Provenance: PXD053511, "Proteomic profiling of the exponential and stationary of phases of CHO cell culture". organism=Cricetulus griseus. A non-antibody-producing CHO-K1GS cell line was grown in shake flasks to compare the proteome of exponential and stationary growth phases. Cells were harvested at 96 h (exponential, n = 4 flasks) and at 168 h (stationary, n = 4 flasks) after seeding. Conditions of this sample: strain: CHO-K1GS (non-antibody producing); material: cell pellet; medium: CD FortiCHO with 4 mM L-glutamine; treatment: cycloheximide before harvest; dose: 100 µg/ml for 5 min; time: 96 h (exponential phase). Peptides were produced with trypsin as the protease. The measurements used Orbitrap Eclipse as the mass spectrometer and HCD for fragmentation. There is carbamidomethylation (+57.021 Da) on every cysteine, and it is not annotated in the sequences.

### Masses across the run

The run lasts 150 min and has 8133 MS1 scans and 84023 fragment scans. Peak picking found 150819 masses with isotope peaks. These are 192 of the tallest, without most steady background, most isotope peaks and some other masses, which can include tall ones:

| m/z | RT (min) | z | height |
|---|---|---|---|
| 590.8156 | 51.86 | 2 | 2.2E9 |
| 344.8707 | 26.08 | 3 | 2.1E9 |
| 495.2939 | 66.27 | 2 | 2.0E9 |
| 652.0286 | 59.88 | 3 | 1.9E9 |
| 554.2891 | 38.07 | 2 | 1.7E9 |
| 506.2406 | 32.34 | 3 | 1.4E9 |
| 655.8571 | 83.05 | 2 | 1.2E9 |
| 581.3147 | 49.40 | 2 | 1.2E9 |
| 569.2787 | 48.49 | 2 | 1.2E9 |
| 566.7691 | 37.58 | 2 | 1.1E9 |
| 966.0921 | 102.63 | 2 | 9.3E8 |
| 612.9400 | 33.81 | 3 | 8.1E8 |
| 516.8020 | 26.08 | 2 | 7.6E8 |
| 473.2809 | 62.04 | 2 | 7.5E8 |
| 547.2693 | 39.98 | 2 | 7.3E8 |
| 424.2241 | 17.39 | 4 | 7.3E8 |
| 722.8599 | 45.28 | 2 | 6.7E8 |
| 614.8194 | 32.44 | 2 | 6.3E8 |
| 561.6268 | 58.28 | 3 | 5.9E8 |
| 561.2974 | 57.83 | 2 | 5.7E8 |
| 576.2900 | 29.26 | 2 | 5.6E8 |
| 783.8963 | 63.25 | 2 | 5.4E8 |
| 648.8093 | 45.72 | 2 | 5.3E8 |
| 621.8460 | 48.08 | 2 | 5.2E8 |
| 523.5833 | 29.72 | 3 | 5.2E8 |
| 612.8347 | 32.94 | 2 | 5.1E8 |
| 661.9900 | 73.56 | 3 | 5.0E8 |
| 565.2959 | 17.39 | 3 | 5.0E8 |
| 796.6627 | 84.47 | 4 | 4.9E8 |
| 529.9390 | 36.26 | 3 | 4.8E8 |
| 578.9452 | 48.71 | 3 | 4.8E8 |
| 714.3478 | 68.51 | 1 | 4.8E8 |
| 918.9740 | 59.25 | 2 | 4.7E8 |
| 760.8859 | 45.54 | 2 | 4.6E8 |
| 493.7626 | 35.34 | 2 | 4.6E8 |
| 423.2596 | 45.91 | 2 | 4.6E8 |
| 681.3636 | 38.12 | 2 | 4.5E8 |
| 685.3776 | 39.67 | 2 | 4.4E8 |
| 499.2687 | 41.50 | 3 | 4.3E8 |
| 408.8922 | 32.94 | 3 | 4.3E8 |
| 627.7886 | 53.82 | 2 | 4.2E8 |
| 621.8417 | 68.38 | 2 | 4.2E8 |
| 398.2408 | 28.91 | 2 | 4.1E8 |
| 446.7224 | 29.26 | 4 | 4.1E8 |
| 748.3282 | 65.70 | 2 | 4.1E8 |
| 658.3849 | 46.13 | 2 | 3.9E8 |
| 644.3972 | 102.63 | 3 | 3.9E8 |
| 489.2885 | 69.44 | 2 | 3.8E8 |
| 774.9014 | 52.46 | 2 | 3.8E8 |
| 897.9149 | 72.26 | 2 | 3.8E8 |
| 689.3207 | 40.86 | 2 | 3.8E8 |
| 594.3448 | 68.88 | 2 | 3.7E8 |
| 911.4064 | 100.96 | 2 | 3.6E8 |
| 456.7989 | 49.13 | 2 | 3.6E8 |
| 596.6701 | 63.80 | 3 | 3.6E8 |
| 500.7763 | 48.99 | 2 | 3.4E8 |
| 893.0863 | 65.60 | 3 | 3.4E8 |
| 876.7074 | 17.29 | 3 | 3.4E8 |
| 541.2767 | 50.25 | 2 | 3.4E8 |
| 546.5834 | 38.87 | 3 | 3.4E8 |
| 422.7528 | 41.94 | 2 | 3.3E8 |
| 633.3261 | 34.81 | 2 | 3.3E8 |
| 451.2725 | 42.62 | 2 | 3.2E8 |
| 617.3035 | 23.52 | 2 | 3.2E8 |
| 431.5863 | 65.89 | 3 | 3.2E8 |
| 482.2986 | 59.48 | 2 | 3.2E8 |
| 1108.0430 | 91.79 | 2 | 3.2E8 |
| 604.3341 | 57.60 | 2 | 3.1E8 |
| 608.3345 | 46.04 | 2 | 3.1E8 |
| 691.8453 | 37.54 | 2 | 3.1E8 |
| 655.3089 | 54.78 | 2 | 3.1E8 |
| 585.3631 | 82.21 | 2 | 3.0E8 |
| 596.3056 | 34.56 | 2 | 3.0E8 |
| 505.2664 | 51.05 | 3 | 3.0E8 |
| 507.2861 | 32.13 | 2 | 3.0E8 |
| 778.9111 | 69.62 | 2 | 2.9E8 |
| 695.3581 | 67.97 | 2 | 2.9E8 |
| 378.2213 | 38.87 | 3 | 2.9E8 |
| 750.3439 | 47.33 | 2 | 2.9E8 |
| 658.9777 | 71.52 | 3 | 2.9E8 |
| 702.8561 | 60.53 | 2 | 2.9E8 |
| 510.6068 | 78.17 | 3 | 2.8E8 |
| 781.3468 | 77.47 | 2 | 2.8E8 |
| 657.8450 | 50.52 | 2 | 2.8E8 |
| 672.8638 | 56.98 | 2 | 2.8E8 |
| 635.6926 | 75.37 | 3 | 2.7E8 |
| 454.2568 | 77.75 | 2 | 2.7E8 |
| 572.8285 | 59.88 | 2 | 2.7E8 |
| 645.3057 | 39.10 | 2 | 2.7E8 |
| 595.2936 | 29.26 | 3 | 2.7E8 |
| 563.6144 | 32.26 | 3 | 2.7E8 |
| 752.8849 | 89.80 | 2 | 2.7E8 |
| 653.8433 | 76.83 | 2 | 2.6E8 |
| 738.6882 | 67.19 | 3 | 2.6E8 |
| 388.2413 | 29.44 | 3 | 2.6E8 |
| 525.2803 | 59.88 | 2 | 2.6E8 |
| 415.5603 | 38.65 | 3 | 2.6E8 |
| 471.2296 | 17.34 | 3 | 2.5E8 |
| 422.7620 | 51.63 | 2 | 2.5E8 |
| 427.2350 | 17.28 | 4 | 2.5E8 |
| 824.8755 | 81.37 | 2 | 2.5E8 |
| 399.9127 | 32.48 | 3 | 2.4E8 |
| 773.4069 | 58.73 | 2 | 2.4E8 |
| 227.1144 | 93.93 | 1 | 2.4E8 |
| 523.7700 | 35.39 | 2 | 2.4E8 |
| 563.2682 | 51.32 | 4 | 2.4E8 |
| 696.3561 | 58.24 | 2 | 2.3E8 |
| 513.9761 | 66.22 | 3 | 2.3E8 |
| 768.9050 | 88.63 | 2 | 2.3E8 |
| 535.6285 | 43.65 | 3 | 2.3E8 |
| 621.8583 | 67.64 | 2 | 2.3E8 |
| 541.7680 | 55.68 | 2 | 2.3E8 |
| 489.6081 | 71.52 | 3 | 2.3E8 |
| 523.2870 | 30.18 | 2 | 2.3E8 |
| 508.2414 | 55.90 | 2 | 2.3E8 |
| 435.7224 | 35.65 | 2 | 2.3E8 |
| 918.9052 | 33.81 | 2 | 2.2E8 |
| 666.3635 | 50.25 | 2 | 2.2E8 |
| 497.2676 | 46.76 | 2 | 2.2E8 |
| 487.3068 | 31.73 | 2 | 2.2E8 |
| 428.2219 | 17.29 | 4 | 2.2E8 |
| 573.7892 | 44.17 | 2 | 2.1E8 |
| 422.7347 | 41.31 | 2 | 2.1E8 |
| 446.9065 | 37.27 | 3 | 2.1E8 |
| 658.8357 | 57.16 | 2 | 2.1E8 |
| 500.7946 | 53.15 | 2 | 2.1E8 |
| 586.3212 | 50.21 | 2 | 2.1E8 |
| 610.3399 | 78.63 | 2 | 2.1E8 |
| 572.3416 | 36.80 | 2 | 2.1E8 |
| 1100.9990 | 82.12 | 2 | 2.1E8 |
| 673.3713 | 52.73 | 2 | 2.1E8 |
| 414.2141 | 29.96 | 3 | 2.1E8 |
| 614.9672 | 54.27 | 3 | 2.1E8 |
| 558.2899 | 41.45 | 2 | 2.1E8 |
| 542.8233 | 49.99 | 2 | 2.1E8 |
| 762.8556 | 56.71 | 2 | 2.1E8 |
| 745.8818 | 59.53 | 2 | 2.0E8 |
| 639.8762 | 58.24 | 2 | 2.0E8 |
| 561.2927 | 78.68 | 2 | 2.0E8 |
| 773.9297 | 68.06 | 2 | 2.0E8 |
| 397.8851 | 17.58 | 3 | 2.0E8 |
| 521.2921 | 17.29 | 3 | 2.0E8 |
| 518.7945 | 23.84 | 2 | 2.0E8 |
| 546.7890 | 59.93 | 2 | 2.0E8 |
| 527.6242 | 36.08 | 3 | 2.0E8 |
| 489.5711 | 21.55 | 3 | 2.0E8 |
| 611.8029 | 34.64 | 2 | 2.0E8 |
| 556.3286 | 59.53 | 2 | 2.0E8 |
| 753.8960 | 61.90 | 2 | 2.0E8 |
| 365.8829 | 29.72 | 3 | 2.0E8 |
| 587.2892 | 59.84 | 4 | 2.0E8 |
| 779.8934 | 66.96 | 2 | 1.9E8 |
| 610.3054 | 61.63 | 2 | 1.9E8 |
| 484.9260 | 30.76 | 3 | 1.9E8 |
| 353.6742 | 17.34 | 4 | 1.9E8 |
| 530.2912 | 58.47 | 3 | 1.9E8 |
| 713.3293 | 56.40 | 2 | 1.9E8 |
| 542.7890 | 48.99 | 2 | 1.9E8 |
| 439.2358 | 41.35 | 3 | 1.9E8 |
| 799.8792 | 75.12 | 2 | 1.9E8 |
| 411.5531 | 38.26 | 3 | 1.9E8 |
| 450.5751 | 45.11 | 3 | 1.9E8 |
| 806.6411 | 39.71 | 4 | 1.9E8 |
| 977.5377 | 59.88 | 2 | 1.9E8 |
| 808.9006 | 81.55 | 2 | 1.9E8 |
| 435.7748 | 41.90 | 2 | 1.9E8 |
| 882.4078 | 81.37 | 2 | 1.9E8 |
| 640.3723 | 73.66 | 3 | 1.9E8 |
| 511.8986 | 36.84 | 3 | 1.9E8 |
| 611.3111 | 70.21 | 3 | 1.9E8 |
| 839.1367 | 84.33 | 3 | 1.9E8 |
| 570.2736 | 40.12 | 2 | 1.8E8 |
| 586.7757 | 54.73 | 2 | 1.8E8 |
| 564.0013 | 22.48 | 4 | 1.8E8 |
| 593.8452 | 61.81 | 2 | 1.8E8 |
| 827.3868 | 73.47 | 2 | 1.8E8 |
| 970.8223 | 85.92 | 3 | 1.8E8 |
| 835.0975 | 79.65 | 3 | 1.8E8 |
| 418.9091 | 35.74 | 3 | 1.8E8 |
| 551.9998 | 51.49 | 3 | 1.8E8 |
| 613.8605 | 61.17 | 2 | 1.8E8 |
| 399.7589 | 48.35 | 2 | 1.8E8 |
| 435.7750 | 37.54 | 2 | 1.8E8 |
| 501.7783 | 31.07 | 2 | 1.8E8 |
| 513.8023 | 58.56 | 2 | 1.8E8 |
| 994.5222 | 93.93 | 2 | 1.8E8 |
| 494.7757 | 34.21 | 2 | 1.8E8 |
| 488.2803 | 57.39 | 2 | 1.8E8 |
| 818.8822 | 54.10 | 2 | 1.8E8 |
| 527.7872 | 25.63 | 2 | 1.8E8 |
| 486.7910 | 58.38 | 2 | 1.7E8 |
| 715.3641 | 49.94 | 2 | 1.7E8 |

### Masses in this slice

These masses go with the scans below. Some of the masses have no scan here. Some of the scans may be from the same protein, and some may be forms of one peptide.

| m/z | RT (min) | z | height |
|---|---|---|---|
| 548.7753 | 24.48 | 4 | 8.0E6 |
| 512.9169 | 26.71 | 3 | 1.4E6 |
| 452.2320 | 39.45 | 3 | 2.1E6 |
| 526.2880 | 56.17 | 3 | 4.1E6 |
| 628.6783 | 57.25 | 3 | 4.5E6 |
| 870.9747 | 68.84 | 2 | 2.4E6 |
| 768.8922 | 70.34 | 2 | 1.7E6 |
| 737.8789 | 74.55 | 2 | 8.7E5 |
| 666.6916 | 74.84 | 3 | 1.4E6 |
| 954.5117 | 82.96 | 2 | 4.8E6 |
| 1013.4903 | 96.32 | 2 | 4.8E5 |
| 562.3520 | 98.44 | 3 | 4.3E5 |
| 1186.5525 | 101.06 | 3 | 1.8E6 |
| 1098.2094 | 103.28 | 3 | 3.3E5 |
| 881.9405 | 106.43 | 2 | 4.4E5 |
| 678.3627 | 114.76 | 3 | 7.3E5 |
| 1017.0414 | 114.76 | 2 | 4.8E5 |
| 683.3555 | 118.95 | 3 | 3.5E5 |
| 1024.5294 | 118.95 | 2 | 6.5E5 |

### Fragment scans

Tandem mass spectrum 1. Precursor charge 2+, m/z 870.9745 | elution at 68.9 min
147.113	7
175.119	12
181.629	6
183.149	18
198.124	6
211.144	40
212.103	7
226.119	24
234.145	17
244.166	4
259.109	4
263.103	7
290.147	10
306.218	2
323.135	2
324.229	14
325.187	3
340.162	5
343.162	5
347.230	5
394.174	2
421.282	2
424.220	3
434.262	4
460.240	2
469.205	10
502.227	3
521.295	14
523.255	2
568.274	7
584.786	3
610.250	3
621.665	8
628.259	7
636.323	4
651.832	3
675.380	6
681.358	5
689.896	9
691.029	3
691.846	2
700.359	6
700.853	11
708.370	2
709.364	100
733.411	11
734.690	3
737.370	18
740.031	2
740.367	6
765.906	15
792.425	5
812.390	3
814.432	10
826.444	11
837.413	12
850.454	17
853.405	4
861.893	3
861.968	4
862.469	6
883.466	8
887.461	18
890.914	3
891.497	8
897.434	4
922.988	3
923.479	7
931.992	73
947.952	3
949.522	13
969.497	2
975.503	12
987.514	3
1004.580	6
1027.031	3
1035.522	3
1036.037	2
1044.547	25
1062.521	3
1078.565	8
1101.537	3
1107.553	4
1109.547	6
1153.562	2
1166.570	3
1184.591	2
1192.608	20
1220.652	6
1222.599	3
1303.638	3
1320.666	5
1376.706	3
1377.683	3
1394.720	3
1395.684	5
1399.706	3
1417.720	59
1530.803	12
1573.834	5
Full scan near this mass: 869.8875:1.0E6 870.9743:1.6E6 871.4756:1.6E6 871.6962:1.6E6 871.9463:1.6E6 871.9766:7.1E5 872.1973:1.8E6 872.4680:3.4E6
Interpreted peaks:
y1 +K	147.11
y2 +S	234.15
y3 +L	347.23
y4 +S	434.26
y5 +S	521.30
y6 +D	636.32
y7 +T	737.37
y8 +I	850.45
y9 +V	949.52
y10 +E	1078.57
y11 +N	1192.61
y12 +Q	1320.67
y13 +P	1417.72
y13(2+)	709.36
y14 +L	1530.80
y14(2+)	765.91
y15(2+) +P	814.43
b2 +LP	211.14
b3 +L	324.23
b4 +P	421.28
b7 +QNE	792.43
b8 +V	891.50
b9 +I	1004.58
b11 +TD	1220.65
b13 +SS	1394.72
y12-NH3	1303.64
y12-H2O(2+)	651.83
y13-H2O	1399.71
y13-H2O(2+)	700.36
y13-NH3(2+)	700.85
b3-H2O	306.22
b13-H2O	1376.71
b13-NH3	1377.68
a2	183.15
precursor-H2O(2+)	861.97
precursor-NH3(2+)	862.47
int(PQ-CO)	198.12
int(PQ)	226.12
int(PQN)	340.16
int(NEV)	343.16
int(PQNE)	469.21
int(PQNEV)	568.27
int(PQNEVI)	681.36
Proposed sequence: LPLPQNEVITDSSLSK
Probability: 99%
From: Echinoderm microtubule-associated protein-like 4 (Eml4, A0A8C2QCD9)

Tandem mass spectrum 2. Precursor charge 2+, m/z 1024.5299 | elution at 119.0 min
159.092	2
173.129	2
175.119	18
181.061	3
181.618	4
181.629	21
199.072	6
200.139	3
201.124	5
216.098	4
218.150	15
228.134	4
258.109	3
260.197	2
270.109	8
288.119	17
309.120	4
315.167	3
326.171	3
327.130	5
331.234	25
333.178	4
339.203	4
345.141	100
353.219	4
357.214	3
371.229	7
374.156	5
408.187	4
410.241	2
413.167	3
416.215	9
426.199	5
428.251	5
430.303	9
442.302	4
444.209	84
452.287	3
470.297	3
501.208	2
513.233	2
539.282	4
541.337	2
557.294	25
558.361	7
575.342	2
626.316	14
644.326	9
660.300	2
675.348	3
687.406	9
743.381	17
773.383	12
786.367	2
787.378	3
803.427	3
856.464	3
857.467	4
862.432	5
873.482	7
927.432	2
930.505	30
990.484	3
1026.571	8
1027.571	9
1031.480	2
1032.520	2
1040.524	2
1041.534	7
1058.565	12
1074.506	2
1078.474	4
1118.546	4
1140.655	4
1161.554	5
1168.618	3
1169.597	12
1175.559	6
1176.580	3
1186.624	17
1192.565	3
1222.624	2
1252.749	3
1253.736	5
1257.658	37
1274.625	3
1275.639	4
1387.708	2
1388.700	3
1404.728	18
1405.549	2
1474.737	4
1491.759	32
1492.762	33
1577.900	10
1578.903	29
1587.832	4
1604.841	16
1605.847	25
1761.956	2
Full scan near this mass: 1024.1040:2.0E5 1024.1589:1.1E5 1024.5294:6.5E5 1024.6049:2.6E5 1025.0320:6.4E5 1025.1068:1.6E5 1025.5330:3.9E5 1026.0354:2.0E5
Interpreted peaks:
y2 +AK	218.15
y3 +L	331.23
y4 +V	430.30
y5 +Q	558.36
y6 +E	687.41
y7 +W	873.48
y8 +G	930.51
y9 +Q	1058.57
y10 +Q	1186.62
y11 +A	1257.66
y12 +F	1404.73
y13 +S	1491.76
y14 +L	1604.84
b3 +(ac)-SSA	288.12
b4 +G	345.14
b5 +V	444.21
b6 +L	557.29
b7 +S	644.33
b9 +FA	862.43
b10 +Q	990.48
b11 +Q	1118.55
y2-H2O	200.14
y2-NH3	201.12
y5-NH3	541.34
y7-NH3	856.46
y9-NH3	1041.53
y10-H2O	1168.62
y10-NH3	1169.60
y12-NH3	1387.71
y13-NH3	1474.74
y14-NH3	1587.83
b2-H2O	199.07
b3-H2O	270.11
b4-H2O	327.13
b5-H2O	426.20
b6-H2O	539.28
b7-H2O	626.32
b8-H2O	773.38
a5	416.22
int(SAG)	216.10
int(QV)	228.13
int(EQ)	258.11
int(SAGV)	315.17
int(GVLS)	357.21
int(QGWE)	501.21
immonium W	159.09
y13 isotope	1492.76
y14 isotope	1605.85
Proposed sequence: (ac)-SSAGVLSFAQQGWEQVLAK
Probability: 99%
From: Sec1 family domain containing 2 (Scfd2, A0A8C2M026)
Another precursor seems to contribute: YPDEAPLYEIFSQENLEDNDISDILK [z=3] - y2 260.20, y5 575.34, b7 786.37, y9 1032.52, b9 1078.47, y12 1388.70

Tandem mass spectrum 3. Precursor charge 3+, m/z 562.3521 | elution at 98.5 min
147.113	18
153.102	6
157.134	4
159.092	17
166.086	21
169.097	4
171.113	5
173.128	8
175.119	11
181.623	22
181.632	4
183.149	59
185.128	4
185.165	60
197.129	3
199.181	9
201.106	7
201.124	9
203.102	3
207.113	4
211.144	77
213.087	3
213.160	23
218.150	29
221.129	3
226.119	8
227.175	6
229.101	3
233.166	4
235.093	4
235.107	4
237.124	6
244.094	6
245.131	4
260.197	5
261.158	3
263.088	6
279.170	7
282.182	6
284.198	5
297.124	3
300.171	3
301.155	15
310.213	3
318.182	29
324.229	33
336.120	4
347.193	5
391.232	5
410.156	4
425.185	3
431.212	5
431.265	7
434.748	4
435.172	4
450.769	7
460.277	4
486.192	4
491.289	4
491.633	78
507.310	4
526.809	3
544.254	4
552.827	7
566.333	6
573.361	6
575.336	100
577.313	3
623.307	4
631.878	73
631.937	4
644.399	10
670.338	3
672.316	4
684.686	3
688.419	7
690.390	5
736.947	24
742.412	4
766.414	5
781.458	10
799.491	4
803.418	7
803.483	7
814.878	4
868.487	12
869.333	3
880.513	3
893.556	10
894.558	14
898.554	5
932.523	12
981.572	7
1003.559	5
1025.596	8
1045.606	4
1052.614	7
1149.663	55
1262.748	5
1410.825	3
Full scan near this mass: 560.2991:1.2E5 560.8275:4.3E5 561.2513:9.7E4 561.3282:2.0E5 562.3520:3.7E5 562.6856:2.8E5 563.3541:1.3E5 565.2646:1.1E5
Interpreted peaks:
y1 +K	147.11
y2 +A	218.15
y3 +E	347.19
y4 +L	460.28
y5 +L	573.36
y6 +A	644.40
y7 +H	781.46
y7(2+)	391.23
y8 +S	868.49
y8(2+)	434.75
y9 +L	981.57
y9(2+)	491.29
y10 +A	1052.61
y10(2+)	526.81
y11 +P	1149.66
y11(2+)	575.34
y12 +L	1262.75
y12(2+)	631.88
y13(2+) +I	688.42
y14(2+) +P	736.95
y14(3+)	491.63
b2 +VI	213.16
b3 +P	310.21
y2-NH3	201.12
y11-H2O(2+)	566.33
a2	185.17
int(AL-CO)	157.13
int(PA)	169.10
int(IP-CO)	183.15
int(AL)	185.13
int(IL-CO)	199.18
int(IP)	211.14
int(IL)	227.18
int(LPA)	282.18
int(IPI)	324.23
int(PALSHA)	577.31
Proposed sequence: VIPILPALSHALLEAK
Probability: 99%
From: Protein TASOR 2 isoform X1 (Tasor2, A0A8C2MZH4)

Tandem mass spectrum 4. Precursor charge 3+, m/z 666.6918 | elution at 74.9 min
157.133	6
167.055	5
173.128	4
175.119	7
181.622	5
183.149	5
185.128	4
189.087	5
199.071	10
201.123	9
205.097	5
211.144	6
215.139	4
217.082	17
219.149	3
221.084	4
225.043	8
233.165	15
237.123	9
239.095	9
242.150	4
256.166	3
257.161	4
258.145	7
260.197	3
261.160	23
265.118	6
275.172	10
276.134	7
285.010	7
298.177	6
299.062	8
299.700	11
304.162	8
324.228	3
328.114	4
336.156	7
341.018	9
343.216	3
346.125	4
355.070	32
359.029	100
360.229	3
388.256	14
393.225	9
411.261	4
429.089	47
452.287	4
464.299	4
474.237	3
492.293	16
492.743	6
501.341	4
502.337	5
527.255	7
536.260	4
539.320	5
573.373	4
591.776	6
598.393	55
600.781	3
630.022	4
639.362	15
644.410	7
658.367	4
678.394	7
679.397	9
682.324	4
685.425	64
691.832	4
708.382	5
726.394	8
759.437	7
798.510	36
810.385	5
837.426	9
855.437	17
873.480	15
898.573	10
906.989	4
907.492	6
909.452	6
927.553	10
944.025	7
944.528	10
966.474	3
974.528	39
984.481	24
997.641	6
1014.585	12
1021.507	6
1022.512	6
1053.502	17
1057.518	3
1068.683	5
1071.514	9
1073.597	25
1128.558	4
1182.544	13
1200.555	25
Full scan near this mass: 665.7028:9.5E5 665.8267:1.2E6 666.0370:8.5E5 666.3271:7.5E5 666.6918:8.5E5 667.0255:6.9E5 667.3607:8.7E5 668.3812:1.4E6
Interpreted peaks:
y2 +QK	275.17
y3 +L	388.26
y4 +L	501.34
y5 +P	598.39
y5(2+)	299.70
y6 +S	685.43
y6(2+)	343.22
y7 +L	798.51
y8 +E	927.55
y9 +S	1014.59
b2 +AL	185.13
b3 +A	256.17
b4 +H	393.23
b5 +V	492.29
b6 +F	639.36
b7 +S	726.39
b8 +E	855.44
b9 +E	984.48
b9(2+)	492.74
b10 +S	1071.51
b10(2+)	536.26
b11 +E	1200.56
b11(2+)	600.78
y2-H2O	257.16
y2-NH3	258.15
b7-H2O	708.38
b8-H2O	837.43
b9-H2O	966.47
b10-H2O	1053.50
b10-H2O(2+)	527.26
b11-H2O	1182.54
b11-H2O(2+)	591.78
b13-H2O(2+)	691.83
a2	157.13
a5	464.30
int(LS-CO)	173.13
int(PL-CO)	183.15
int(SE-CO)	189.09
int(SE-H2O)	199.07
int(LS)	201.12
int(PL)	211.14
int(SE)	217.08
int(LQ)	242.15
int(LSP)	298.18
int(PLL)	324.23
int(SEE-H2O)	328.11
int(SEE)	346.13
int(LSPL)	411.26
int(PLLQ)	452.29
Proposed sequence: ALAHVFSEESELSPLLQK
Probability: 99%
From: Sec1 family domain containing 2 (Scfd2, A0A8C2M026)

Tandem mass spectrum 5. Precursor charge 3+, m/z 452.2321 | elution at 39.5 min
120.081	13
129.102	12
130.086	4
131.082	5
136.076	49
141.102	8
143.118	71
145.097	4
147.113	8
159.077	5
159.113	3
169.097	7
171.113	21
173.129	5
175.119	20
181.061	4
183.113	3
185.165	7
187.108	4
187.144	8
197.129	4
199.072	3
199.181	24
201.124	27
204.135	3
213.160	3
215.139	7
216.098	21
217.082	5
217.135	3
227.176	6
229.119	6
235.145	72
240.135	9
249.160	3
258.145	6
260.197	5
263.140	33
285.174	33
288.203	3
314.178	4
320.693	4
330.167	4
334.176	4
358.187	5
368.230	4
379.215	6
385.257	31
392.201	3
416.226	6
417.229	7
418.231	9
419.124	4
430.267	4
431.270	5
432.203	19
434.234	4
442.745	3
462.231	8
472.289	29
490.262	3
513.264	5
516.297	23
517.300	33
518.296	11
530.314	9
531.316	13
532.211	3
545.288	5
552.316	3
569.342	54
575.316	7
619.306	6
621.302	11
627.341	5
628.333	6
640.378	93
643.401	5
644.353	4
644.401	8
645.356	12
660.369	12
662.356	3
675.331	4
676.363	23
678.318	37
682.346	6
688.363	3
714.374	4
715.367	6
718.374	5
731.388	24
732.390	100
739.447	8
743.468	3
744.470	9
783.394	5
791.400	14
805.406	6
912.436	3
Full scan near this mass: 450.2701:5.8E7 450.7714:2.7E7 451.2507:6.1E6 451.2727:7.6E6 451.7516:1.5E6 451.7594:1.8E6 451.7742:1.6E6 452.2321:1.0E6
Interpreted peaks:
y1 +R	175.12
y3 +PC	432.20
y4 +I	545.29
y5 +H	682.35
y6 +T	783.39
y6(2+)	392.20
y7 +E	912.44
y8(2+) +L	513.26
y10(2+) +SE	621.30
b2 +IS	201.12
b3 +E	330.17
b2-H2O	183.11
a2	173.13
Proposed sequence: ISELETHIPCR
Probability: 90%
From: Protein TASOR 2 isoform X1 (Tasor2, A0A8C2MZH4)
Another precursor seems to contribute: GISQMPLR [z=2] - b2 171.11, b3 258.15, y2 288.20, y3 385.26, y4 516.30, y5 644.35, y6 731.39

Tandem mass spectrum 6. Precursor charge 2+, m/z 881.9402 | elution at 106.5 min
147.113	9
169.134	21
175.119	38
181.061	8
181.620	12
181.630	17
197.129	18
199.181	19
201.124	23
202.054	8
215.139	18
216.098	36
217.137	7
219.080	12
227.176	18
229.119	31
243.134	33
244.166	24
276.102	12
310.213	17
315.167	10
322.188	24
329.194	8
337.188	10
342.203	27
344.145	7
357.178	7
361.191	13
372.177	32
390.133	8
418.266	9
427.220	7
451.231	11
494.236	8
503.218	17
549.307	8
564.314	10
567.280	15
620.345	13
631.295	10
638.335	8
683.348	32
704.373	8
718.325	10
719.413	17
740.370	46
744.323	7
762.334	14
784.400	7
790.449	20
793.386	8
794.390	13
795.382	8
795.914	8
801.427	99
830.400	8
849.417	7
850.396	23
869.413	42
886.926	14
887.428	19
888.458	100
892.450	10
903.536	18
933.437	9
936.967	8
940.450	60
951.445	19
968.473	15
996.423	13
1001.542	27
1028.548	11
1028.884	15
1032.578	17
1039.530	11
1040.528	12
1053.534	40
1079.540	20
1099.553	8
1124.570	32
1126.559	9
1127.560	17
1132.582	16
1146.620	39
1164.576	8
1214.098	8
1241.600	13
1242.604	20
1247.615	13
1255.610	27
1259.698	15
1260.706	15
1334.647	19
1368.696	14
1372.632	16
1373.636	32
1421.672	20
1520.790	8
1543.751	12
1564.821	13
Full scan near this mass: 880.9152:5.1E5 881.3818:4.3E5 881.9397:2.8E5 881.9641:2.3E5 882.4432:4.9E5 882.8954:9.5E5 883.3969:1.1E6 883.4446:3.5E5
Interpreted peaks:
y1 +R	175.12
y2 +F	322.19
y4 +GD	494.24
y6 +PL	704.37
y7 +P	801.43
y8 +S	888.46
y9 +I	1001.54
y10 +M	1132.58
y11 +D	1247.62
y12 +S	1334.65
y13 +S	1421.67
b2 +DL	229.12
b3 +L	342.20
b6 +SSD	631.30
b7 +M	762.33
y7-NH3	784.40
b7-H2O	744.32
a2	201.12
Proposed sequence: DLLSSDMISPPLGDFR
Probability: 99%
From: Cdc42 effector protein 2 (Cdc42ep2, G3IIW1)
Another precursor seems to contribute: LEEMINELAVAMTAVK [z=2] - y1 147.11, b2 243.13, b3 372.18, y4 418.27, b4 503.22, y5 549.31, y6 620.35, y7 719.41, y8 790.45, y9 903.54, y10 1032.58, y11 1146.62, y12 1259.70

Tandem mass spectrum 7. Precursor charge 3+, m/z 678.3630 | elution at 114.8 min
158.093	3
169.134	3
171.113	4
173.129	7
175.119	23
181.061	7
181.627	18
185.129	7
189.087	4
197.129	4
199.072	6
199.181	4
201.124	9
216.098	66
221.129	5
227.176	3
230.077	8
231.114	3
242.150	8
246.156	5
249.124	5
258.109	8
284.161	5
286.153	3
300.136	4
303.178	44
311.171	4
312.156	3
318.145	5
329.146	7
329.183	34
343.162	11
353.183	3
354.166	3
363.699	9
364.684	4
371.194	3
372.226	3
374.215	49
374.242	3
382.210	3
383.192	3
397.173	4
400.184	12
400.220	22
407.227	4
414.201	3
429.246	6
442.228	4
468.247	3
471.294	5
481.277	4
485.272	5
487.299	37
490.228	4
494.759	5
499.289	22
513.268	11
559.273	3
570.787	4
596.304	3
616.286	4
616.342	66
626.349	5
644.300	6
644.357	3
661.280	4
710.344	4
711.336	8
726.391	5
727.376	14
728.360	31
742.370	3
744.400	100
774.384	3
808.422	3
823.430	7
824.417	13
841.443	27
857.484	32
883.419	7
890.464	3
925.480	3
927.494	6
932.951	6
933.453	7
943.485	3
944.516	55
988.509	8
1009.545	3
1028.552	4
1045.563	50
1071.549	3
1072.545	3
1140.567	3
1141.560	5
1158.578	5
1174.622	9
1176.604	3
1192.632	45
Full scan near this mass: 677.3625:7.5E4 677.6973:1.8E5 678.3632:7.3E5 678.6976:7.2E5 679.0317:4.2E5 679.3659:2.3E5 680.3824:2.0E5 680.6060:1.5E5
Interpreted peaks:
y1 +R	175.12
y2 +A	246.16
y3 +G	303.18
y4 +A	374.22
y5 +I	487.30
y6 +E	616.34
y7 +Q	744.40
y8 +L	857.48
y8(2+)	429.25
y9 +S	944.52
y10 +T	1045.56
y11 +F	1192.63
b2 +SQ	216.10
b3 +L	329.18
b4 +A	400.22
b5 +V	499.29
b7 +ND	728.36
b8 +I	841.44
b9 +F	988.51
y1-NH3	158.09
y3-NH3	286.15
y7-H2O	726.39
y7-NH3	727.38
y7-H2O(2+)	363.70
y9-NH3	927.49
y11-H2O	1174.62
y12-H2O(2+)	644.36
y15-H2O(2+)	808.42
b2-NH3	199.07
b3-H2O	311.17
b3-NH3	312.16
b4-H2O	382.21
b4-NH3	383.19
b5-H2O	481.28
b6-NH3	596.30
b7-H2O	710.34
b7-NH3	711.34
b8-H2O	823.43
b8-NH3	824.42
b10-H2O	1071.55
b11-H2O	1158.58
a4	372.23
a5	471.29
int(AV)	171.11
int(SL-CO)	173.13
int(LA)	185.13
int(TS)	189.09
int(SL)	201.12
int(FT-CO)	221.13
int(ND)	230.08
int(FT-H2O)	231.11
int(QL)	242.15
int(FT)	249.12
int(QE)	258.11
int(VND)	329.15
int(NDI)	343.16
int(LQE-H2O)	353.18
int(LQE)	371.19
int(AVND)	400.18
int(VNDI)	442.23
int(NDIF)	490.23
b10-H2O isotope	1072.55
Proposed sequence: SQLAVNDIFTSLQEIAGAR
Probability: 99%
From: Sec1 family domain containing 2 (Scfd2, A0A8C2M026)

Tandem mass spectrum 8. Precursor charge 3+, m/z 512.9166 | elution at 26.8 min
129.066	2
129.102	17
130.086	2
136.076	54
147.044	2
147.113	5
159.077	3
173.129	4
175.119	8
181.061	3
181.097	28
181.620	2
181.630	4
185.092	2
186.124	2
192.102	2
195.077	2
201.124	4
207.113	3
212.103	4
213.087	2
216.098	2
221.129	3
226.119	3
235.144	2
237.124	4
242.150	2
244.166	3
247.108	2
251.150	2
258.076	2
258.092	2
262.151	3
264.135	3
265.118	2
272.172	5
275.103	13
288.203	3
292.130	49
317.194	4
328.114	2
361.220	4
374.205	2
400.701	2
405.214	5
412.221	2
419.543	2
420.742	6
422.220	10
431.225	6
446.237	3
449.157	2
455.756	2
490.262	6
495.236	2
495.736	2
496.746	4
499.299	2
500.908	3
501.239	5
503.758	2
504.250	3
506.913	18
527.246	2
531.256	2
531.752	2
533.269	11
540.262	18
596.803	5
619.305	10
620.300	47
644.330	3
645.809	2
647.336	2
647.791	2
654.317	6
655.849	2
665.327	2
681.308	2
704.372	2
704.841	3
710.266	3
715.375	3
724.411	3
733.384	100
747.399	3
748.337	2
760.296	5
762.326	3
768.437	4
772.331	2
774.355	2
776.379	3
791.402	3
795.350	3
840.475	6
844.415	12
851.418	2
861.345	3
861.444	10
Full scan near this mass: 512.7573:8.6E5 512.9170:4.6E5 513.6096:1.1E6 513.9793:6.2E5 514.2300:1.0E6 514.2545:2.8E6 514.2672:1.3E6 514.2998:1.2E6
Interpreted peaks:
y1 +R	175.12
y2 +S	262.15
y3 +V	361.22
y4 +E	490.26
y5 +E	619.31
y6 +K	747.40
y6(2+)	374.21
y7 +N	861.44
y7(2+)	431.23
y8(2+) +M	496.75
y9(2+) +S	540.26
y10(2+) +L	596.80
y11(2+) +D	654.32
y12(2+) +T	704.84
y4-NH3(2+)	237.12
y7-NH3	844.42
y7-H2O(2+)	422.22
y9-H2O(2+)	531.26
y9-NH3(2+)	531.75
y11-NH3(2+)	645.81
b2-H2O	212.10
b2-NH3	213.09
b3-NH3	328.11
b5-H2O	527.25
b7-H2O	772.33
precursor-H2O(3+)	506.91
Proposed sequence: QTDLSMNKEEVSR
Probability: 99%
From: Protein TASOR 2 isoform X1 (Tasor2, A0A8C2MZH4)

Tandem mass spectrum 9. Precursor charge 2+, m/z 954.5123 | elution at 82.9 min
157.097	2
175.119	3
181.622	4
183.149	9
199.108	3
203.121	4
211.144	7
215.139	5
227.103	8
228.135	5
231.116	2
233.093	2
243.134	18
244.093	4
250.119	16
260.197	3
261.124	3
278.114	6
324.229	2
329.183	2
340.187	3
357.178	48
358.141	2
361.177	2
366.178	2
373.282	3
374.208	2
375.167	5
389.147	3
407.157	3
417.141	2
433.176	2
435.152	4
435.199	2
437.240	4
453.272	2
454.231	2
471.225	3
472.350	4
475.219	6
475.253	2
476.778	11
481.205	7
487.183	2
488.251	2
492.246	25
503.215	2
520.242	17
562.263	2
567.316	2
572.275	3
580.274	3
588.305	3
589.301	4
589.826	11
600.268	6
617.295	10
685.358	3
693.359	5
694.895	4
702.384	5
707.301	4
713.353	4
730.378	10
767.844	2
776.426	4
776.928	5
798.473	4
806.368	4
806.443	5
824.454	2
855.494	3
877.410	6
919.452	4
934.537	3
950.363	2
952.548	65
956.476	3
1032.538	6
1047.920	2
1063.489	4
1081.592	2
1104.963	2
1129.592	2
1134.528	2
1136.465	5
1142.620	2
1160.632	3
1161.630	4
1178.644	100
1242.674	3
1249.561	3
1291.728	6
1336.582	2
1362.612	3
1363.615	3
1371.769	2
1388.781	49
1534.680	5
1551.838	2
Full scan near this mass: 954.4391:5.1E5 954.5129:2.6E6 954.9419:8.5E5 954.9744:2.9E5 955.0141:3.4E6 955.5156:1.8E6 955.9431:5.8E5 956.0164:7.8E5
Interpreted peaks:
y2 +LK	260.20
y3 +L	373.28
y4 +V	472.35
y7 +PND	798.47
y8 +G	855.49
y9 +P	952.55
y9(2+)	476.78
y10 +E	1081.59
y11 +P	1178.64
y11(2+)	589.83
y12 +I	1291.73
y13 +P	1388.78
y13(2+)	694.90
y14 +Y	1551.84
y14(2+)	776.43
b2 +LE	243.13
b3 +N	357.18
b4 +Y	520.24
b5 +P	617.30
b6 +I	730.38
b8 +PE	956.48
y9-H2O	934.54
y11-H2O	1160.63
b4-NH3	503.22
b5-NH3	600.27
b6-NH3	713.35
a2	215.14
a3	329.18
a4	492.25
a5	589.30
a6	702.38
int(PI-CO)	183.15
int(PE-CO)	199.11
int(PI)	211.14
int(PE)	227.10
int(EN)	244.09
int(NY-CO)	250.12
int(YP)	261.12
int(NY)	278.11
int(IPE)	340.19
int(PGPN)	366.18
int(YPI)	374.21
int(NYP)	375.17
int(ENY-H2O)	389.15
int(ENY)	407.16
int(PIPE)	437.24
int(PGPND)	481.21
int(NYPI)	488.25
int(PGPNDV)	580.27
y14(2+) isotope	776.93
y11-H2O isotope	1161.63
Proposed sequence: LENYPIPEPGPNDVLLK
Probability: 99%
From: Sorbitol dehydrogenase (Sord, G3H0S4)

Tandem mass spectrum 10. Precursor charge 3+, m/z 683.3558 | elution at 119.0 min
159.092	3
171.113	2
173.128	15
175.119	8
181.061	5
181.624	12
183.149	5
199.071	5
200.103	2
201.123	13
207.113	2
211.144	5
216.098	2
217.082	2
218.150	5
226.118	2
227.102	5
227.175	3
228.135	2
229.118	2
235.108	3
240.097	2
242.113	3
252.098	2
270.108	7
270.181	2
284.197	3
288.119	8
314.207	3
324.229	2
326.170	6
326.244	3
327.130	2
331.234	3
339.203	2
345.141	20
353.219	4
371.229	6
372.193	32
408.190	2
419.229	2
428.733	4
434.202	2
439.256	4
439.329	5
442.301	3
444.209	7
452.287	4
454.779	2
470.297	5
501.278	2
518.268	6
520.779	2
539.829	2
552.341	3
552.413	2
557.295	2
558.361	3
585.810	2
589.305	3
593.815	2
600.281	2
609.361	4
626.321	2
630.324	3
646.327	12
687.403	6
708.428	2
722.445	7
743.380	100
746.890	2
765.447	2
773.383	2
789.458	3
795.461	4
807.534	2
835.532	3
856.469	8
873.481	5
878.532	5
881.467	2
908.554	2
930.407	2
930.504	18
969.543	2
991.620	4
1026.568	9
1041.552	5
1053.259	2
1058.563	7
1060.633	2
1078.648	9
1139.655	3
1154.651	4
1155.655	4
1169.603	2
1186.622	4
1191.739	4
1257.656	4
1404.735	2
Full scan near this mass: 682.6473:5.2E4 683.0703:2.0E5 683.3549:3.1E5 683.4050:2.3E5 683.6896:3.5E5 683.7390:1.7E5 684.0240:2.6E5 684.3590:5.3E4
Same neutral mass as scan 2, at another charge and at about the same time. Shared peaks include scan 2's y5, y6, y7, y8, y9, y10, y11 and y12.
Interpreted peaks:
y2 +AK	218.15
y3 +L	331.23
y5 +QV	558.36
y6 +E	687.40
y7 +W	873.48
y8 +G	930.50
y9 +Q	1058.56
y10 +Q	1186.62
y10(2+)	593.82
y11 +A	1257.66
y12 +F	1404.74
b2 +(ac)-SS	217.08
b3 +A	288.12
b4 +G	345.14
b5 +V	444.21
b6 +L	557.30
y2-NH3	201.12
y3-NH3	314.21
y7-NH3(2+)	428.73
y9-H2O(2+)	520.78
y10-NH3	1169.60
b2-H2O	199.07
b3-H2O	270.11
b4-H2O	327.13
b7-H2O	626.32
b8-H2O	773.38
int(SAG)	216.10
int(AGV)	228.14
int(GVL)	270.18
int(VLA)	284.20
int(LSFA)	419.23
int(SFAQ)	434.20
immonium W	159.09
Proposed sequence: (ac)-SSAGVLSFAQQGWEQVLAK
Probability: 99%
From: Sec1 family domain containing 2 (Scfd2, A0A8C2M026)

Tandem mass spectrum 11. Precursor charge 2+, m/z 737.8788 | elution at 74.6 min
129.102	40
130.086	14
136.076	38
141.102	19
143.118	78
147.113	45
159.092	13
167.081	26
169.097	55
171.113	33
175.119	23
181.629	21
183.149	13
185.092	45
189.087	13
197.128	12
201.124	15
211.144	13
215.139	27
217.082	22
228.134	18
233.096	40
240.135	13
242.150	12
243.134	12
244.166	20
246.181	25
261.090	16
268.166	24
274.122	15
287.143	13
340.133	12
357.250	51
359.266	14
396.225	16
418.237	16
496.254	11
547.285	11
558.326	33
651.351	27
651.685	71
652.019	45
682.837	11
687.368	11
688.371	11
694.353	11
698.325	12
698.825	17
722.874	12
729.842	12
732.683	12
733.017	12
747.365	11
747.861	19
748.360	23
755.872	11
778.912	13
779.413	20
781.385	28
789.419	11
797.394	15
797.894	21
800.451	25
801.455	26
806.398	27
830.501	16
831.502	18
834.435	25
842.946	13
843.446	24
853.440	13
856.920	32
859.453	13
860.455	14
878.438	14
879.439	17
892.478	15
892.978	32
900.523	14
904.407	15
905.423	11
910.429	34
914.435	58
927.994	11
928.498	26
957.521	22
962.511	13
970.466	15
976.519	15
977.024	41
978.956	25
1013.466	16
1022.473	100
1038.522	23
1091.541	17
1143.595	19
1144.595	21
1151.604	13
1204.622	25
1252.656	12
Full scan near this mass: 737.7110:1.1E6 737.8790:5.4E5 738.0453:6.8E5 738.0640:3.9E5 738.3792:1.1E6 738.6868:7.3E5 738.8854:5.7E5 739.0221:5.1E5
Interpreted peaks:
y1 +K	147.11
y2 +V	246.18
y5 +PSQ	558.33
y6 +E	687.37
y7 +L	800.45
y10 +DEV	1143.60
y1-H2O	129.10
y1-NH3	130.09
y10 isotope	1144.60
Proposed sequence: MSLDEVLEPSQVK
Probability: 90%
From: Protein TASOR 2 isoform X1 (Tasor2, A0A8C2MZH4)

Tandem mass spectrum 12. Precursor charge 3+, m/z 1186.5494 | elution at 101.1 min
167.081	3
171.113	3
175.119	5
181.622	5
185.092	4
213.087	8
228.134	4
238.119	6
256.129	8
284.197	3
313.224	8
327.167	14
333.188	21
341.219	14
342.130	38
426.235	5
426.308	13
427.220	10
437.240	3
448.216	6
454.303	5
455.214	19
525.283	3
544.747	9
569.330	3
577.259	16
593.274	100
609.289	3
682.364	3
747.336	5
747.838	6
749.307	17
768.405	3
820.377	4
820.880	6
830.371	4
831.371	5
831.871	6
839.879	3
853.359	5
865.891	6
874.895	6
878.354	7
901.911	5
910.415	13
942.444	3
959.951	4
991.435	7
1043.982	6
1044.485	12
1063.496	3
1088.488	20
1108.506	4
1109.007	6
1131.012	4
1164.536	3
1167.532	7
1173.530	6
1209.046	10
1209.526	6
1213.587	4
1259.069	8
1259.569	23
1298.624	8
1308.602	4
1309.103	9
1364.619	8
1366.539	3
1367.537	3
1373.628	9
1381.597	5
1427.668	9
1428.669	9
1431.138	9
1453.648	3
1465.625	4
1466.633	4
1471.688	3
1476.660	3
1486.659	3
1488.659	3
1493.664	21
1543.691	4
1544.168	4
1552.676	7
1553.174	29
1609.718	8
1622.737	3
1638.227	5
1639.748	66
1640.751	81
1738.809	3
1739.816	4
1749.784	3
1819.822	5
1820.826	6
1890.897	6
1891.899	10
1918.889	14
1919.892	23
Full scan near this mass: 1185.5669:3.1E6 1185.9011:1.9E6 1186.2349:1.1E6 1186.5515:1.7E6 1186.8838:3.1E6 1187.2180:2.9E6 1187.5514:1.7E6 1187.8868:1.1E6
Interpreted peaks: no assignments
Proposed sequence: no peptide assigned

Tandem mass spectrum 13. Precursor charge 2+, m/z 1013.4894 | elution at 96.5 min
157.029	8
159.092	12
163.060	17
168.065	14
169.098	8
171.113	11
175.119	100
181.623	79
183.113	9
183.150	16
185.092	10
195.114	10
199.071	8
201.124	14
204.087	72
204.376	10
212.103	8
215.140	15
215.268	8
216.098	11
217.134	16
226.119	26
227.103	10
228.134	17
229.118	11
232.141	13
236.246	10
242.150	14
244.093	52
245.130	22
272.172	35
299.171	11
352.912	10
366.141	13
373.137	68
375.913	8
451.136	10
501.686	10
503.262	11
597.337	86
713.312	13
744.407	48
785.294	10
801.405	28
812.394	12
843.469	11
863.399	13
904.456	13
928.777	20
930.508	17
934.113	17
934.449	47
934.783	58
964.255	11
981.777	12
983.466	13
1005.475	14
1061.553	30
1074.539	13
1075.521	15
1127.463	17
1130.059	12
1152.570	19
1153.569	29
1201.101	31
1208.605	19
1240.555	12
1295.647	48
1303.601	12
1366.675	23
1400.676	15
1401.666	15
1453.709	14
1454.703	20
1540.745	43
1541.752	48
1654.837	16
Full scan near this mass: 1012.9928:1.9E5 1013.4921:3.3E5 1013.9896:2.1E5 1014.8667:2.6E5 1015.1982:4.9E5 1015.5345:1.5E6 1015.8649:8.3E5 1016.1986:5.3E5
Interpreted peaks:
y1 +R	175.12
y2 +P	272.17
y5 +PVE	597.34
y6 +F	744.41
y7 +V	843.47
y8 +S	930.51
y9 +M	1061.55
y10 +F	1208.61
y11 +S	1295.65
y12 +A	1366.68
y13 +S	1453.71
y14 +S	1540.75
b2 +NE	244.09
b3 +E	373.14
b7-H2O	713.31
a2	216.10
y13 isotope	1454.70
y14 isotope	1541.75
Proposed sequence: NEEISSASFMSVFPVEPR
Probability: 99%
From: Protein TASOR 2 isoform X1 (Tasor2, A0A8C2MZH4)

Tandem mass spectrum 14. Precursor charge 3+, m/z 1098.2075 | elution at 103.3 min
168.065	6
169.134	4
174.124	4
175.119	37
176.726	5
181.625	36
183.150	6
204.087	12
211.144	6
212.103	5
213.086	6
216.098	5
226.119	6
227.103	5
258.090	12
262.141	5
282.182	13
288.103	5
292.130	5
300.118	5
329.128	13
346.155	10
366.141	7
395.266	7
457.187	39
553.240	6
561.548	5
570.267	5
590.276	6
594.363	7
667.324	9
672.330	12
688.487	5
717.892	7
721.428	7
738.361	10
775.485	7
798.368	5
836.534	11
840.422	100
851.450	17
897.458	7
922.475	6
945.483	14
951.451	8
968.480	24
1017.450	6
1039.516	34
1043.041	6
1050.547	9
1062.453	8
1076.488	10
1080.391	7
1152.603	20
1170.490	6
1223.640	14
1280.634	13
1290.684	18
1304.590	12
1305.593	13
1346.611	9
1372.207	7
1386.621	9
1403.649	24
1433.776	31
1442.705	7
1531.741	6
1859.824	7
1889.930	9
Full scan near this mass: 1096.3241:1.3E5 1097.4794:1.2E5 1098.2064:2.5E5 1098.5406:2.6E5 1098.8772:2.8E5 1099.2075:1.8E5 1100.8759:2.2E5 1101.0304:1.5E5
Interpreted peaks:
y1 +R	175.12
y6	672.33
y8 +PA	840.42
y9 +Q	968.48
y10 +A	1039.52
y11 +I	1152.60
y12 +A	1223.64
y14 +PL	1433.78
y18(2+)	945.48
b11	1304.59
b12 +V	1403.65
b16	1859.82
y9-NH3	951.45
b12-NH3	1386.62
int(LP-CO)	183.15
int(LP)	211.14
int(SQ)	216.10
int(QP)	226.12
int(PC)	258.09
int(PLA)	282.18
int(PCA)	329.13
int(PLAI)	395.27
int(PCAQ)	457.19
int(PLAIAQ)	594.36
int(PCAQPL)	667.32
b11 isotope	1305.59
Proposed sequence: LDLPFSQEENMVPCAQPLAIAQPAPAEEAR
Probability: 90%
From: Protein TASOR 2 isoform X1 (Tasor2, A0A8C2MZH4)

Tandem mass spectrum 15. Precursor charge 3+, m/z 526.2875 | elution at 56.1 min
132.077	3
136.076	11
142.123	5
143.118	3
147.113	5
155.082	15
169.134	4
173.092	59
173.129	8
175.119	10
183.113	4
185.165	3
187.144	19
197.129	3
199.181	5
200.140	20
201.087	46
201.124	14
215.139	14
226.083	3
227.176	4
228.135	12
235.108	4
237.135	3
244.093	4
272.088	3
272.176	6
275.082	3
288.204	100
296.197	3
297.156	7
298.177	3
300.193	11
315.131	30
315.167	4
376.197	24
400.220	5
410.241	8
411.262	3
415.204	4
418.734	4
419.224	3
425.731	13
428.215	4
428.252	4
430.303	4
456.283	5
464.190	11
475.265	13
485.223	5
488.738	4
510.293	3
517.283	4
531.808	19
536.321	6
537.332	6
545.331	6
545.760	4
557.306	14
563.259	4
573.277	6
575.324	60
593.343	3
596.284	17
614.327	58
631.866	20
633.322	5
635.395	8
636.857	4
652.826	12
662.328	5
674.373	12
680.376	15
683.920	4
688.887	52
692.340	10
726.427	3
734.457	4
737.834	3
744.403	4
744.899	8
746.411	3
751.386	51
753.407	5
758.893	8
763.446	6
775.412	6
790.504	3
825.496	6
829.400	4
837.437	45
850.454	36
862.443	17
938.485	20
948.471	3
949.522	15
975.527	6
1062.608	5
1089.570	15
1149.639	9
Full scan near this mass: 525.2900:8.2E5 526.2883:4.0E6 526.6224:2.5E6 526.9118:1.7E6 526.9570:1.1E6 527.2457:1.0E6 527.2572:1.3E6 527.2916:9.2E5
Interpreted peaks:
y1 +R	175.12
y2 +I	288.20
y5 +PGD	557.31
y6 +G	614.33
y7 +H	751.39
y7(2+)	376.20
y8 +V	850.45
y8(2+)	425.73
y9 +V	949.52
y9(2+)	475.27
y10 +L	1062.61
y10(2+)	531.81
y11 +S	1149.64
y11(2+)	575.32
y12(2+) +L	631.87
y13(2+) +N	688.89
y14(2+) +E	753.41
b2 +AE	201.09
b3 +N	315.13
b4 +L	428.22
y13-NH3(2+)	680.38
y14-H2O(2+)	744.40
y14-NH3(2+)	744.90
a2	173.09
a4	400.22
int(GP)	155.08
int(LS-CO)	173.13
int(LS-H2O)	183.11
int(NL-CO)	200.14
int(LS)	201.12
int(EN-H2O)	226.08
int(NL)	228.14
int(VH)	237.14
int(EN)	244.09
int(NLS-H2O)	297.16
int(SLV)	300.19
int(NLS)	315.17
int(NLSL)	428.25
Proposed sequence: AENLSLVVHGPGDIR
Probability: 99%
From: Sorbitol dehydrogenase (Sord, G3H0S4)

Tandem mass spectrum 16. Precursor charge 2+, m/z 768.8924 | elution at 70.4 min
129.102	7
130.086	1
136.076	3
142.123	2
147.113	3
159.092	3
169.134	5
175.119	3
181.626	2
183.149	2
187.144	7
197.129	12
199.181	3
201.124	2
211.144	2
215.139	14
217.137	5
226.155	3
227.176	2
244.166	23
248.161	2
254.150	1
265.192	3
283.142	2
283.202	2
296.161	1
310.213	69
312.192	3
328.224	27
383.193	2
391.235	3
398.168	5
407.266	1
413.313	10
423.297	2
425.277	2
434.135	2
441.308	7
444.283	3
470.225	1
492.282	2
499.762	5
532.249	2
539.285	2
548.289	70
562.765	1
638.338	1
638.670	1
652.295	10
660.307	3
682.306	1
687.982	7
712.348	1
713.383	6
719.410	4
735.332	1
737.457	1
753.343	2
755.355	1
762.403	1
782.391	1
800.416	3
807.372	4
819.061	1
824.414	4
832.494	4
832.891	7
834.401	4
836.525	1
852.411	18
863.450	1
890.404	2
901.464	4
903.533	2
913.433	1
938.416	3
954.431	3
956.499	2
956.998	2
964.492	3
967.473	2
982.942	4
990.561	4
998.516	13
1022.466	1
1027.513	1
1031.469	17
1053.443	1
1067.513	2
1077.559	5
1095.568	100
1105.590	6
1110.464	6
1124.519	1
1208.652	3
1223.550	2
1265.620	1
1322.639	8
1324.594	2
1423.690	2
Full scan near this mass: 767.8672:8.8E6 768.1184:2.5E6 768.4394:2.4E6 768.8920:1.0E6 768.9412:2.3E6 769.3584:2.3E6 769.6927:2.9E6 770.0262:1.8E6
Interpreted peaks:
y1 +K	147.11
y2 +P	244.17
y3 +F	391.24
y4 +T	492.28
y6 +NL	719.41
y7 +I	832.49
y8 +A	903.53
y9 +S	990.56
y10 +D	1105.59
y11 +C	1265.62
y12 +G	1322.64
y13 +T	1423.69
y13(2+)	712.35
b2 +IT	215.14
y1-H2O	129.10
y1-NH3	130.09
y2-H2O	226.16
b2-H2O	197.13
b3-H2O	254.15
a2	187.14
Proposed sequence: ITGCDSAINLTFPK
Probability: 99%
From: Sec1 family domain containing 2 (Scfd2, A0A8C2M026)
Another precursor seems to contribute: LTLLPPTSPGDTVPK [z=2] - b3 328.22, b4 441.31, y4 444.28, y7 713.38, y8 800.42, y9 901.46, y10 998.52, y11 1095.57, y12 1208.65

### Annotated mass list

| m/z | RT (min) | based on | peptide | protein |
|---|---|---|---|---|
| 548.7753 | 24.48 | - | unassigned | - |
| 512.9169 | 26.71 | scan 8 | QTDLSMNKEEVSR | Tasor2 |
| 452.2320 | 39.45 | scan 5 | ISELETHIPCR | Tasor2 |
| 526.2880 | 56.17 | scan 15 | AENLSLVVHGPGDIR | Sord |
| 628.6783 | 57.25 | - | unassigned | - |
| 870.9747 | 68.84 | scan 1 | LPLPQNEVITDSSLSK | Eml4 |
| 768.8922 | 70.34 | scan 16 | ITGCDSAINLTFPK | Scfd2 |
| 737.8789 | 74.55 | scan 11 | MSLDEVLEPSQVK | Tasor2 |
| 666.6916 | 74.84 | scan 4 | ALAHVFSEESELSPLLQK | Scfd2 |
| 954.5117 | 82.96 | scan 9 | LENYPIPEPGPNDVLLK | Sord |
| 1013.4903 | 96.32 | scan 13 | NEEISSASFMSVFPVEPR | Tasor2 |
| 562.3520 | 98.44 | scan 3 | VIPILPALSHALLEAK | Tasor2 |
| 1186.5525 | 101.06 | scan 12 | unassigned | - |
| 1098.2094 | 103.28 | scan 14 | LDLPFSQEENMVPCAQPLAIAQPAPAEEAR | Tasor2 |
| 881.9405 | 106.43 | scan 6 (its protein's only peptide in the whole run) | DLLSSDMISPPLGDFR | Cdc42ep2 (rests on one peptide) |
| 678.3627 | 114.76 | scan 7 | SQLAVNDIFTSLQEIAGAR | Scfd2 |
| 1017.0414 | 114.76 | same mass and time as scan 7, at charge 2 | SQLAVNDIFTSLQEIAGAR | Scfd2 |
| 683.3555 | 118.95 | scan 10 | (ac)-SSAGVLSFAQQGWEQVLAK | Scfd2 |
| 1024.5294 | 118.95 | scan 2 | (ac)-SSAGVLSFAQQGWEQVLAK | Scfd2 |

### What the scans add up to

- Scans 2, 4, 7, 10 and 16: 4 peptides of Sec1 family domain containing 2 (Scfd2, A0A8C2M026). These scans cover residues 2-20 and 501-551 of its 684 residues.
- Scans 3, 5, 8, 11, 13 and 14: 6 peptides of Protein TASOR 2 isoform X1 (Tasor2, A0A8C2MZH4). These scans cover residues 177-192, 609-638, 1188-1200, 1255-1267, 1329-1346 and 1863-1873 of its 2408 residues.
- Scans 9 and 15: 2 peptides of Sorbitol dehydrogenase (Sord, G3H0S4). These scans cover residues 7-38 of its 357 residues.